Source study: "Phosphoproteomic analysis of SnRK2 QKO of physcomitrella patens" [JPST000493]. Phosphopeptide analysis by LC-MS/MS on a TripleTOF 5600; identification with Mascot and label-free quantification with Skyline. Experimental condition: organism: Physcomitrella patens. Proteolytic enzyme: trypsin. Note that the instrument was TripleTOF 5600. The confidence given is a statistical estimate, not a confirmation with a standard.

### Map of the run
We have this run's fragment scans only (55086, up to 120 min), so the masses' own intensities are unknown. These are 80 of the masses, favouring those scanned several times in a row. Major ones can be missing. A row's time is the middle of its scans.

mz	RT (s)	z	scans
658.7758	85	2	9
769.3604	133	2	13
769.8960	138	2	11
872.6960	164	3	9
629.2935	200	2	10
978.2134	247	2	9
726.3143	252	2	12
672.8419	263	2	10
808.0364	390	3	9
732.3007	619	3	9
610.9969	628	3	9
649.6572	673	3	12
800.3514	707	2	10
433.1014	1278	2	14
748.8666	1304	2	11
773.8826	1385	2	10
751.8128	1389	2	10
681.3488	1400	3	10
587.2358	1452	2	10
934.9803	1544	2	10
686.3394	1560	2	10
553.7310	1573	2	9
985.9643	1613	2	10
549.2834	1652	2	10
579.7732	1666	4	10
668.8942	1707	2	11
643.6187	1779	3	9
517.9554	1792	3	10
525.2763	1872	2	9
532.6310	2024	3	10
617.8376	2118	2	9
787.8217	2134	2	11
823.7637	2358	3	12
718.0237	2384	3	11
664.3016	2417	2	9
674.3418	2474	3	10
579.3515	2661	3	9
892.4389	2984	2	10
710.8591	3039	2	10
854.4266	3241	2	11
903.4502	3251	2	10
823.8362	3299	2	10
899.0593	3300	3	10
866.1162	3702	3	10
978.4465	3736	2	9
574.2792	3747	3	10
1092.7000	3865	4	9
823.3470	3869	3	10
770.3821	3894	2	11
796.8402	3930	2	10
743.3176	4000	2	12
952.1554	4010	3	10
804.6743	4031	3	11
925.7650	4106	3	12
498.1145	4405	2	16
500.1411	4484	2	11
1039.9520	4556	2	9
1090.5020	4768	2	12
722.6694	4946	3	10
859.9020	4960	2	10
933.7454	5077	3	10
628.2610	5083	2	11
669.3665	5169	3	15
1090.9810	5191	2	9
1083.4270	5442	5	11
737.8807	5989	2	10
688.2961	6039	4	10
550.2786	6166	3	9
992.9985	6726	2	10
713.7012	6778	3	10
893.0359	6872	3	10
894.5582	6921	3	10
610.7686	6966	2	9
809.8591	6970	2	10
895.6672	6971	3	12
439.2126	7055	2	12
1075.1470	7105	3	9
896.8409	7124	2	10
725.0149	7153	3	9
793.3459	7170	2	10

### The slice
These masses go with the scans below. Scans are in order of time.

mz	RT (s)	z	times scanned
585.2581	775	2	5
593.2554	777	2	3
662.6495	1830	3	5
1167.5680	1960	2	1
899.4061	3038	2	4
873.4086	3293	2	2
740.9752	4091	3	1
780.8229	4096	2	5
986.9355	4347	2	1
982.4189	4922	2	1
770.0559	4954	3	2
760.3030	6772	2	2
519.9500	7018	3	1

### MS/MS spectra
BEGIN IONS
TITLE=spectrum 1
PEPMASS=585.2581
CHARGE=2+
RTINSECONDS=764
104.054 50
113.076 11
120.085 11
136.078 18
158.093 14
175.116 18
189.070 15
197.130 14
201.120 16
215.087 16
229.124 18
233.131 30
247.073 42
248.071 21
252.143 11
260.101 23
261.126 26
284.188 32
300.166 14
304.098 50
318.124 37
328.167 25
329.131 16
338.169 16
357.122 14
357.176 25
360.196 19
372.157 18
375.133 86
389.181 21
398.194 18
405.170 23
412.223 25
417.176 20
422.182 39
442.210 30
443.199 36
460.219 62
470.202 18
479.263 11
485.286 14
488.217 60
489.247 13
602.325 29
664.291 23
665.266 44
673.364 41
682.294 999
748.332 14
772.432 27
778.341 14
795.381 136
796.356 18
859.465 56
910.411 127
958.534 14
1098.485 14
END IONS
Top hit: AGMDLPYSC(cam)R (prob. 99%)
Peaks accounted for: y5 682.294, y6 795.381, y7 910.411, b4 375.133, a5 460.219, b5 488.217, immonium M 104.054, internal GMD 304.098, y5-NH3 665.266, internal MD 247.073, y3 422.182, y2-NH3 318.124, y5-H2O 664.291, internal SC(cam) 248.071, b5-H2O 470.202, y1 175.116, y6 2+ 398.194, immonium Y 136.078, internal GM 189.070, b4-H2O 357.122, y1-NH3 158.093, b7 748.332

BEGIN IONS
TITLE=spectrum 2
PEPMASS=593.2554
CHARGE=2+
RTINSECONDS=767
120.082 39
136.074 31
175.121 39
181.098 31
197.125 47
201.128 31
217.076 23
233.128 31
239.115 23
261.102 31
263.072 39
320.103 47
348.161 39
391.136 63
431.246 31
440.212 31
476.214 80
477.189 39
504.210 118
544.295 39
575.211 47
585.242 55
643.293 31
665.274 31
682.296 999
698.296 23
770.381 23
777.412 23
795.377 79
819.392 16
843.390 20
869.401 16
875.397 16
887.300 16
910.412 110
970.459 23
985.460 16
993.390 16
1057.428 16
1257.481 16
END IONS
Compared with scan 1, the neutral mass is about 15.99 Da heavier. Shared peaks include scan 1's y1, y5, y6 and y7. Shifted by that mass: that scan's b4 to 391.136, b5 to 504.210.
Top hit: AGM(ox)DLPYSC(cam)R (prob. 99%)
Peaks accounted for: y5 682.296, b5 504.210, y7 910.412, a5 476.214, y6 795.377, b4 391.136, y4 585.242, y1 175.121, immonium Y 136.074, b5-CH4SO 440.212, y5-NH3 665.274, b9-H2O 993.390, y8 1057.428

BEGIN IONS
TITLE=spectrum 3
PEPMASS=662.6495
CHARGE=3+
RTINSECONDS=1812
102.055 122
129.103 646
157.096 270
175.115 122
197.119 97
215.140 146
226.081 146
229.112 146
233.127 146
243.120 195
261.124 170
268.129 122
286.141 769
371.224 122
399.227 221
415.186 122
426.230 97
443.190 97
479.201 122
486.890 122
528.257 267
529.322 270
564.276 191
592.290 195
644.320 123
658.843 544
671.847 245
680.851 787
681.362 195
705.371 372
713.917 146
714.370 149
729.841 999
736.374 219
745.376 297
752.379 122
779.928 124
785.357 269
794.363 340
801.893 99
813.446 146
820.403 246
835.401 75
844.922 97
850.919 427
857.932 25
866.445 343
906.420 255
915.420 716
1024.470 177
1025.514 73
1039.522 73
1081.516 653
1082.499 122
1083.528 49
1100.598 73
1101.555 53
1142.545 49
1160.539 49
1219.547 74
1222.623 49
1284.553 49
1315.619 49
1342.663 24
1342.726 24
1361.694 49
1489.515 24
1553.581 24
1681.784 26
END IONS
Top hit: GVEIEPYSSLNTS(ph)PTRR (prob. 80%); alternatively GVEIEPYSSLNT(ph)SPTRR (prob. 10%)
The peaks do not settle the modification site.
Peaks accounted for, taking the likeliest candidate: y12 2+ 729.841, y12-H3PO4 2+ 680.851, b3 286.141, y15 2+ 915.420, a2 129.103, y14 2+ 850.919, y15-H3PO4 2+ 866.445, y13 2+ 794.363, y13-H3PO4 2+ 745.376, b2 157.096, y4 529.322, y13-H2O 2+ 785.357, b5 528.257, b16 2+ 906.420, b4 399.227, internal PY 261.124, internal PY-CO 233.127, y7-H3PO4 813.446, immonium E 102.055, b3-H2O 268.129, y10-H3PO4 1100.598

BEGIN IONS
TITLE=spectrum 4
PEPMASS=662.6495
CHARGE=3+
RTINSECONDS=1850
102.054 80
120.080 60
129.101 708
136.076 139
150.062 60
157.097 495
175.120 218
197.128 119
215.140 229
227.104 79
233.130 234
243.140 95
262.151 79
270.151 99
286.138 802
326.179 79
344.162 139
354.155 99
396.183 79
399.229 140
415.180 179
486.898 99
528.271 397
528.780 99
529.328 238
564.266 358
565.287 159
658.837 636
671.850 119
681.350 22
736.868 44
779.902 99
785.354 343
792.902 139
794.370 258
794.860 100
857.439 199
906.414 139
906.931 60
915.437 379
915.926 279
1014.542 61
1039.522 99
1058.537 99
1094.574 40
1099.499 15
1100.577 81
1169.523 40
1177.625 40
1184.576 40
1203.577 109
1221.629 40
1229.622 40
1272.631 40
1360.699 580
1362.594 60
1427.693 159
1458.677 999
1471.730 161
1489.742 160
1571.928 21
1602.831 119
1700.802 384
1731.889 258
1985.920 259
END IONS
Top hit: GVEIEPYSSLNTS(ph)PTRR (prob. 55%); alternatively GVEIEPYS(ph)SLNTSPTRR (prob. 20%); alternatively GVEIEPYSSLNT(ph)SPTRR (prob. 5%)
The peaks do not settle the modification site.
Peaks accounted for, taking the likeliest candidate: y12 1458.677, b3 286.138, a2 129.101, y12-H3PO4 1360.699, b2 157.097, b5 528.271, y14 1700.802, y15 2+ 915.437, y13-H2O 2+ 785.354, y13 2+ 794.370, y15-H3PO4 1731.889, y4 529.328, y1 175.120, b16-H3PO4 2+ 857.439, y13-H3PO4 1489.742, b4 399.229, b16 2+ 906.414, immonium Y 136.076, y14-H3PO4 1602.831, y10-H3PO4 1100.577, immonium E 102.054, internal EP 227.104, b12-H2O 1272.631

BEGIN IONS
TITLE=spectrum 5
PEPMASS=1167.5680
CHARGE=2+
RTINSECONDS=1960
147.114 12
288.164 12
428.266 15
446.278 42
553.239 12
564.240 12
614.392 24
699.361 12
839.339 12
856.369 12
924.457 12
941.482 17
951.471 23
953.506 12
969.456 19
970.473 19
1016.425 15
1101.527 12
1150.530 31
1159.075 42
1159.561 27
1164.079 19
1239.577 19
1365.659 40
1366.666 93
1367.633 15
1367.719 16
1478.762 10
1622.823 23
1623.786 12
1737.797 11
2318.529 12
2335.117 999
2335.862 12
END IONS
Top hit: APEWLDGSLPGDYGFDPLSLGK (prob. 60%)
Peaks accounted for: parent-NH3 2+ 1159.075, y13 1365.659, y6 614.392, b9-H2O 951.471, y16 1622.823, b9 969.456, a9 941.482, y1 147.114, b8 856.369, y14 1478.762

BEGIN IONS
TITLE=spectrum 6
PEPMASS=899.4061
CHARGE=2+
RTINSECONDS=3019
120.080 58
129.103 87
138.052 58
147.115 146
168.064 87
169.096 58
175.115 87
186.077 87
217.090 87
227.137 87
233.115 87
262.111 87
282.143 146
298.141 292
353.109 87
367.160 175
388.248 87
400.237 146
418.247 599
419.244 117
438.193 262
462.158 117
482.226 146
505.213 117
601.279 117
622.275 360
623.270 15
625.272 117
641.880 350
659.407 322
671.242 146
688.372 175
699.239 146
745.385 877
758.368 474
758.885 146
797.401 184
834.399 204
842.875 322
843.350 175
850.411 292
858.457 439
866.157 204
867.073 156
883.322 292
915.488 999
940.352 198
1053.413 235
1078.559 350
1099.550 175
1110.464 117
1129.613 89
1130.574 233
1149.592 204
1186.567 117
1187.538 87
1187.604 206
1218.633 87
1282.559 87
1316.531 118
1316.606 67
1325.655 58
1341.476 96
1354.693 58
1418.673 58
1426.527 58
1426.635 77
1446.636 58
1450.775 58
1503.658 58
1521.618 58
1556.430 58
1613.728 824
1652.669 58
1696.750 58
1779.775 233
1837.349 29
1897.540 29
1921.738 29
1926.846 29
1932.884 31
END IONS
Top hit: (ac)-AAPAES(ph)AYGLGGNEQLK (prob. 99%)
Peaks accounted for: y9 915.488, y7 745.385, y15 1613.728, y15-H3PO4 2+ 758.368, y8 858.457, b7-H3PO4 622.275, y10 1078.559, y16 2+ 842.875, internal PAE 298.141, parent-H3PO4 2+ 850.411, b8 883.322, b10 1053.413, y11 1149.592, b9 940.352, y6 688.372, y1 147.115, b3 282.143, b5 482.226, internal PAES(ph)AY 699.239, b11 1110.464, y1-H2O 129.103, y3 388.248, y12-H3PO4 1218.633, y12 1316.606, internal AP 169.096, y14-H3PO4 1418.673, b15-NH3 1521.618

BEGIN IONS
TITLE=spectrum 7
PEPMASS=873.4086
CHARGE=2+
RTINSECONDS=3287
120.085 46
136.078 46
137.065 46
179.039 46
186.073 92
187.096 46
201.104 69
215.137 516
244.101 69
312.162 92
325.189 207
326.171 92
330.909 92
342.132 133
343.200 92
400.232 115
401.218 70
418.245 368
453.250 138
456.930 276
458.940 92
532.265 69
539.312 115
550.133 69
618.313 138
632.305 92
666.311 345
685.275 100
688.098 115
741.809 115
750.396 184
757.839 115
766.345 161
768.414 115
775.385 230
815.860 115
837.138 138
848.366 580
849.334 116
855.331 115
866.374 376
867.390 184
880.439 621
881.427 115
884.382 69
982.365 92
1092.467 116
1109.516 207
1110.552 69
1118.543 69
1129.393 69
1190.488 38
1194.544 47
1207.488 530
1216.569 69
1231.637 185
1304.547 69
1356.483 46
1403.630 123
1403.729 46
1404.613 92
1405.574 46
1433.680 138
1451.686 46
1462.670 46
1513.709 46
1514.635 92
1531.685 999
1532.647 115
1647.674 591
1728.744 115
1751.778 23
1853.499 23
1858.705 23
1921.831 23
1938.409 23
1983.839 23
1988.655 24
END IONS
Top hit: RNS(ph)IDSLPEDPVQPV (prob. 80%); alternatively RNSIDS(ph)LPEDPVQPV (prob. 15%)
The peaks do not settle the modification site.
Peaks accounted for, taking the likeliest candidate: b13 1531.685, y8 880.439, b7-H2O 848.366, b10 1207.488, y2 215.137, b7 866.374, internal PEDPVQ 666.311, b10-H3PO4 1109.516, b13 2+ 766.345, b4-H3PO4 453.250, b13-H3PO4 1433.680, b12 1403.630, b7-NH3 849.334, b9 1092.467, y5 539.312, b13-NH3 2+ 757.839, b7-H3PO4 768.414, y3-NH3 326.171, y3 343.200, b13-NH3 1514.635, b11 1304.547, b10-NH3 1190.488

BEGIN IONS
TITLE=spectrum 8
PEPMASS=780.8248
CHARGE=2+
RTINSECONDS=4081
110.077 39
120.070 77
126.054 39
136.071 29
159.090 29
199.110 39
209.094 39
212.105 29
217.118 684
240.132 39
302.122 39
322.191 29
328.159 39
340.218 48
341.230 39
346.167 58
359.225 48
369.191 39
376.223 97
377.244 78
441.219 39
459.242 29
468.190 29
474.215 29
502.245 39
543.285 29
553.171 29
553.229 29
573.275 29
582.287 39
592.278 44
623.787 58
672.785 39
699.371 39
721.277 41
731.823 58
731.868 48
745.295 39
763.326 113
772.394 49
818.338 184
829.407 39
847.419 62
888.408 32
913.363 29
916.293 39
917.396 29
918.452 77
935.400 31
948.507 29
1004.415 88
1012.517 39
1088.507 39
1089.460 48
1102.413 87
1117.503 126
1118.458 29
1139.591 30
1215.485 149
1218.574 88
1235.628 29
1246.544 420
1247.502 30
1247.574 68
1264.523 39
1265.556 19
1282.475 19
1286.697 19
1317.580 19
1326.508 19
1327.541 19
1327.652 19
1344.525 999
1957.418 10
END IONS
Top hit: S(ph)FSDRQDWLEPT (prob. 75%); alternatively SFS(ph)DRQDWLEPT (prob. 25%)
The peaks do not settle the modification site.
Peaks accounted for, taking the likeliest candidate: b10 1344.525, y2 217.118, b10-H3PO4 1246.544, b7-H3PO4 818.338, b9 1215.485, b9-H3PO4 1117.503, b8-H3PO4 1004.415, b8 1102.413, parent-H3PO4 2+ 731.823, y3 346.167, y10 2+ 623.787, y2-H2O 199.110, y7 888.408, immonium W 159.090, y4 459.242, b10-H2O 1326.508

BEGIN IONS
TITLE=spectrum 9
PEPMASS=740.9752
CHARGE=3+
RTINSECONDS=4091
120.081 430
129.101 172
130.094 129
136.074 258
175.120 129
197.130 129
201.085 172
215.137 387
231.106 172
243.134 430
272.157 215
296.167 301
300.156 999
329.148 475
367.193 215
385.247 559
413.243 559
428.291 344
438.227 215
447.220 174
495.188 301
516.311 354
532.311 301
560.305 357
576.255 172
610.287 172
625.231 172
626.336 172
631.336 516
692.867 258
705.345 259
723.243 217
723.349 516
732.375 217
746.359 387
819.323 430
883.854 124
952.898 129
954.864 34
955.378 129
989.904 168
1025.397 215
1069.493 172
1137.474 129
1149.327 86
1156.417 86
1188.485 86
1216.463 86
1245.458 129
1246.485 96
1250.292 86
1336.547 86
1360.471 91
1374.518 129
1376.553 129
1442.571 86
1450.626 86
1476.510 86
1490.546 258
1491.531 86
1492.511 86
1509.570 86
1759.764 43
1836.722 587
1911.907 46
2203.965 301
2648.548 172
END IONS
Top hit: ELAAAEFDGYC(gsh)DDELVR (prob. 40%)
Peaks accounted for: y13 1836.722, y5 631.336, b2 243.134, immonium F 120.081, a2 215.137, y6 746.359, y4 516.311, immonium Y 136.074, b4-H2O 367.193, b5-H2O 438.227, y15 2+ 989.904, y1 175.120, y9 1374.518

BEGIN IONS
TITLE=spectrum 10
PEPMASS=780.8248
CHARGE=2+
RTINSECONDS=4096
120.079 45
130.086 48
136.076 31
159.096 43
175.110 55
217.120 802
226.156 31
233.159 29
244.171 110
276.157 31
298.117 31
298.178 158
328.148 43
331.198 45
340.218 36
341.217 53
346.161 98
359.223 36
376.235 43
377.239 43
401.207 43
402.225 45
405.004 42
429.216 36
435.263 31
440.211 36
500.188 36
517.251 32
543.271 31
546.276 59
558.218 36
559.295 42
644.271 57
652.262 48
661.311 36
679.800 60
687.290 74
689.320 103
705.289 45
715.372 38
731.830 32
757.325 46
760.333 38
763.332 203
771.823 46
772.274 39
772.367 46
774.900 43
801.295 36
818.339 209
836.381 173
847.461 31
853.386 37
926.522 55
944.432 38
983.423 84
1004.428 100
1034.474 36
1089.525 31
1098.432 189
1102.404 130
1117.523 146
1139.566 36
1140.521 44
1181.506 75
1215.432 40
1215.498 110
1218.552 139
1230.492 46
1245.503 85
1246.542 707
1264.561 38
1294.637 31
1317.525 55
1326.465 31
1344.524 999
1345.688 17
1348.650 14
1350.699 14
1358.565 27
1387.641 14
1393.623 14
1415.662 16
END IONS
Top hit: S(ph)FSDRQDWLEPT (prob. 80%); alternatively SFS(ph)DRQDWLEPT (prob. 15%)
The peaks do not settle the modification site.
Peaks accounted for, taking the likeliest candidate: b10 1344.524, y2 217.120, b10-H3PO4 1246.542, b7-H3PO4 818.339, b9-H3PO4 1117.523, b8 1102.404, b9 1215.498, b8-H3PO4 1004.428, y3 346.161, parent-H2O 2+ 771.823, immonium F 120.079, y3-H2O 328.148, internal WLE 429.216, b6 801.295, parent-H3PO4 2+ 731.830, y11 1393.623

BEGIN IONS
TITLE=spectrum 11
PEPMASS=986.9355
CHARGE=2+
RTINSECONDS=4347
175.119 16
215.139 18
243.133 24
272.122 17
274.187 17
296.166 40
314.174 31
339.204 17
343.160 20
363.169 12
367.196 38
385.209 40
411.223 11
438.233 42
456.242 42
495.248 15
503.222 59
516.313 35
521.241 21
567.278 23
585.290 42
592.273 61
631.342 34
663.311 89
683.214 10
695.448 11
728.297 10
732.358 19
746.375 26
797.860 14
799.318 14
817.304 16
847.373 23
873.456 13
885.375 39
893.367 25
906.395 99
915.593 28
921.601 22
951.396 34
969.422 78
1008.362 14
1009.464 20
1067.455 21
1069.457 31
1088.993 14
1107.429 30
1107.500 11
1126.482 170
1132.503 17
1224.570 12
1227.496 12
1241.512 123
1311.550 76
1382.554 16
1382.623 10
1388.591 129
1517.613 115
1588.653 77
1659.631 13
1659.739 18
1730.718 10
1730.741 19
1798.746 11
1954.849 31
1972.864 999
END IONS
Top hit: ELAAAEFDGYC(cam)DDELVR (prob. 99%)
Peaks accounted for: parent 1972.864, y9 1126.482, y11 1388.591, y10 1241.512, y12 1517.613, y7 906.395, y13 1588.653, b5 456.242, b5-H2O 438.233, b6 585.290, b3-H2O 296.166, b4 385.209, b4-H2O 367.196, y4 516.313, y5 631.342, y8 1069.457, b3 314.174, y6 746.375, b2 243.133, b8 847.373, b6-H2O 567.278, b10 1067.455, internal AAAE 343.160, y15 1730.741, b7 732.358, a2 215.139, internal AAE 272.122, y2 274.187, y1 175.119, b11 1227.496, b16 1798.746

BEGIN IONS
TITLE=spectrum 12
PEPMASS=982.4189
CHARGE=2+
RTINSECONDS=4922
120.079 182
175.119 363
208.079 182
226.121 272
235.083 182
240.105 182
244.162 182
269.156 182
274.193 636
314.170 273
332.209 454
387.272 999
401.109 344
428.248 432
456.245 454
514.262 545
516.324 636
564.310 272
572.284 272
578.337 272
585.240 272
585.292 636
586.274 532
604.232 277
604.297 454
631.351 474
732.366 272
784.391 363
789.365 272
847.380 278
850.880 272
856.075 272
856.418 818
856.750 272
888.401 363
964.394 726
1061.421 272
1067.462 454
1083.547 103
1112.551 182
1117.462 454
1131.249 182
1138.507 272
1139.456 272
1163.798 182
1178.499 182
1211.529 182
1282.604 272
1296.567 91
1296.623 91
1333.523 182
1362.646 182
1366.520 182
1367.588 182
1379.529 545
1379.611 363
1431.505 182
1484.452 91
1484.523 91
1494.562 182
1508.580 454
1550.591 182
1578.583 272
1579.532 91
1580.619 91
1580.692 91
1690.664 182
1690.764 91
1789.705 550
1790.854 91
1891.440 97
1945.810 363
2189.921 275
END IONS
Against scan 11, this peptide measures about 9.03 Da lighter. The peaks in common include scan 11's b5, b6, b7, b8, b10, y1, y4 and y5. Moved by the same mass: scan 11's b16 to 1789.705, y9 to 1117.462, y11 to 1379.529, y12 to 1508.580.
Top hit: ELAAAEFDGYC(triox)DDELVR (prob. 85%)
Peaks accounted for: y3 387.272, y4 516.324, b6 585.292, b16 1789.705, y11 1379.529, y5 631.351, b5 456.245, b10 1067.462, y9 1117.462, y12 1508.580, a5 428.248, y1 175.119, b8 847.380, b3 314.170, b7 732.366, immonium F 120.079, b15 1690.664

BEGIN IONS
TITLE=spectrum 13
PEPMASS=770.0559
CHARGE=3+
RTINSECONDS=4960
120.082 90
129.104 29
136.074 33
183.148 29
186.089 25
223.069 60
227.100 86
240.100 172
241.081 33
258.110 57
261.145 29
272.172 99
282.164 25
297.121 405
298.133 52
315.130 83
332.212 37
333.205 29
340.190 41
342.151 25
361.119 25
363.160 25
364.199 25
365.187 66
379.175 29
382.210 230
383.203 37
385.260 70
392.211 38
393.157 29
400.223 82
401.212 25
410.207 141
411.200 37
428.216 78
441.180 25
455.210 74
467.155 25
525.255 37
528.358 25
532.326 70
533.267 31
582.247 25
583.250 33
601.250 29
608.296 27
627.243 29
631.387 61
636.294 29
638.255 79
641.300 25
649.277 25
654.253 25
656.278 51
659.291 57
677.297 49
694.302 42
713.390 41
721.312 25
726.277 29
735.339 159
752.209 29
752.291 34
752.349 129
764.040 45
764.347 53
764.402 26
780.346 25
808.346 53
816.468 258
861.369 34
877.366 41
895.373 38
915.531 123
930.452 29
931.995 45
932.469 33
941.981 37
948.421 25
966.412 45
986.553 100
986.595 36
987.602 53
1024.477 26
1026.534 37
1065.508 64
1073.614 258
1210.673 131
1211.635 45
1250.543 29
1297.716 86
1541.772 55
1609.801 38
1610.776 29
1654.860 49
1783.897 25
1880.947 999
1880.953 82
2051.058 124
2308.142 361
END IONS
Top hit: EQGLPEIDESHSAVGQVFLPR (prob. 99%)
Peaks accounted for: b3-H2O 297.121, y7 816.468, y10 1073.614, b2-H2O 240.100, b4-H2O 410.207, y11 1210.673, y19 2051.058, y8 915.531, y2 272.172, immonium F 120.082, y12 1297.716, b3 315.130, y7-NH3 2+ 400.223, y17 1880.953, b4 428.216, y4 532.326, y3 385.260, y5 631.387, b2 258.110, y14 1541.772, y15 1654.860, parent-H2O 3+ 764.040, internal LPE 340.190, y9 986.595, b2-NH3 241.081, y17-NH3 2+ 932.469, b6-H2O 636.294, y16 1783.897

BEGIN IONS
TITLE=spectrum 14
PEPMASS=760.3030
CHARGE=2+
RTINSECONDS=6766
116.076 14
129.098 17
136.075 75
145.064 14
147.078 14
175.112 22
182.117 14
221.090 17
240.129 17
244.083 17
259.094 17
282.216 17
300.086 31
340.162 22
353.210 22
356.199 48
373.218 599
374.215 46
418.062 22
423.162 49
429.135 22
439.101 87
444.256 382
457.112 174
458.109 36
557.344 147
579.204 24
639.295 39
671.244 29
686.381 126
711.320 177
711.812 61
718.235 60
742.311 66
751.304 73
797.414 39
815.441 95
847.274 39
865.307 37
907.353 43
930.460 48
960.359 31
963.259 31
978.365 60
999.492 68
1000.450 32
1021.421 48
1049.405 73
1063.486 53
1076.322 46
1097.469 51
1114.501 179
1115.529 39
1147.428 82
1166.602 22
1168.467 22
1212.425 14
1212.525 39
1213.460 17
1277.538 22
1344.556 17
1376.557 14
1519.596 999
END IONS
Top hit: SGYDS(ph)DEELAPTR (prob. 99%)
Peaks accounted for: parent 1519.596, y3 373.218, y4 444.256, y10-H3PO4 1114.501, parent-H3PO4 2+ 711.320, y5 557.344, y6 686.381, y7 815.441, immonium Y 136.075, parent-H2O 2+ 751.304, b10-H3PO4 1049.405, y9-H3PO4 999.492, b9-H3PO4 978.365, y9 1097.469, y8 930.460, y3-NH3 356.199, y11-H3PO4 2+ 639.295, y7-H2O 797.414, b8 963.259, internal EE 259.094

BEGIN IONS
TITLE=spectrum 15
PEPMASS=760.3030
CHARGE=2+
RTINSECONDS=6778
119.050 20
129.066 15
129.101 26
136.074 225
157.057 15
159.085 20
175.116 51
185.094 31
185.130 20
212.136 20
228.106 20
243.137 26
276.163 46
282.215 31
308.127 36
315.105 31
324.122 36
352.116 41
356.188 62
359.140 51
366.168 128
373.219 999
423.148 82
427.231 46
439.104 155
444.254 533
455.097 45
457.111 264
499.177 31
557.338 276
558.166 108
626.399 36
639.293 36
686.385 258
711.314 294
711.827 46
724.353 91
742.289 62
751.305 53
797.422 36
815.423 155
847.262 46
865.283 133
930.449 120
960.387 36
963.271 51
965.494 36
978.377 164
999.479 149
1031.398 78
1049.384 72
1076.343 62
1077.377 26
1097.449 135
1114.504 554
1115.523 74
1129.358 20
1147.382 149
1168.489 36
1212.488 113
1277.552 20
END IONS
The same precursor as scan 14 and at about the same time. Recurring here: that scan's b8, y3, y4, y5, y6, y7, y8 and y9.
Top hit: SGYDS(ph)DEELAPTR (prob. 99%)
Peaks accounted for: y3 373.219, y10-H3PO4 1114.504, y4 444.254, parent-H3PO4 2+ 711.314, y5 557.338, y6 686.385, immonium Y 136.074, b9-H3PO4 978.377, y7 815.423, y9-H3PO4 999.479, b10 1147.382, y9 1097.449, b8-H3PO4 865.283, y8 930.449, y10 1212.488, b4 423.148, y3-NH3 356.188, b9 1076.343, parent-H2O 2+ 751.305, y1 175.116, b8 963.271, y2 276.163, y4-NH3 427.231, b3 308.127, y11-H3PO4 2+ 639.293, y7-H2O 797.422, b10-H2O 1129.358, y11-H3PO4 1277.552

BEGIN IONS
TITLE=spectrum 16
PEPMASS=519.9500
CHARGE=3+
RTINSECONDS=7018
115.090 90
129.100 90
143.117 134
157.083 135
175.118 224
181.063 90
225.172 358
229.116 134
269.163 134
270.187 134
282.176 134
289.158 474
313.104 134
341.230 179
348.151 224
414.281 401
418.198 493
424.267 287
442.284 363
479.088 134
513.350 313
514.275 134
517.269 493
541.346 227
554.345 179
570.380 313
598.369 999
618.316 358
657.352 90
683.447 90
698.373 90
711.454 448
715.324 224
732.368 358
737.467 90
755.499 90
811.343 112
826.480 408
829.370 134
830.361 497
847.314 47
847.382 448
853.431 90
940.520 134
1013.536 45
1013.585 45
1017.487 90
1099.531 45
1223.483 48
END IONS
Top hit: RLATVGLDNTVENR (prob. 99%)
Peaks accounted for: b6 598.369, y7-NH3 830.361, y3 418.198, y4 517.269, y2 289.158, y7 847.382, b7 711.454, b8 826.480, a4 414.281, b4 442.284, y5 618.316, y6 732.368, a5 513.350, b4-H2O 424.267, b5 541.346, y1 175.118, y6-NH3 715.324, b3 341.230, internal LD 229.116, b2 270.187, parent-NH3 3+ 514.275, y7-H2O 829.370, b9 940.520, y9 1017.487, y10-NH3 1099.531

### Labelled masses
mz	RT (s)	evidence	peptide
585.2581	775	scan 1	AGMDLPYSC(cam)R
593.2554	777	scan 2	AGM(ox)DLPYSC(cam)R
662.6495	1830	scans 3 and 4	GVEIEPYSSLNTS(ph)PTRR (site uncertain)
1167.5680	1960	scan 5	APEWLDGSLPGDYGFDPLSLGK (uncertain)
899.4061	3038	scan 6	(ac)-AAPAES(ph)AYGLGGNEQLK
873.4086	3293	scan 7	RNS(ph)IDSLPEDPVQPV (site uncertain)
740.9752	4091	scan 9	ELAAAEFDGYC(gsh)DDELVR (only a guess)
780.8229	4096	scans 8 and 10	S(ph)FSDRQDWLEPT (site uncertain)
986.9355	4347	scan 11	ELAAAEFDGYC(cam)DDELVR
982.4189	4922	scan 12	ELAAAEFDGYC(triox)DDELVR
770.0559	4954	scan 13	EQGLPEIDESHSAVGQVFLPR
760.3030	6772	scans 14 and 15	SGYDS(ph)DEELAPTR
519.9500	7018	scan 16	RLATVGLDNTVENR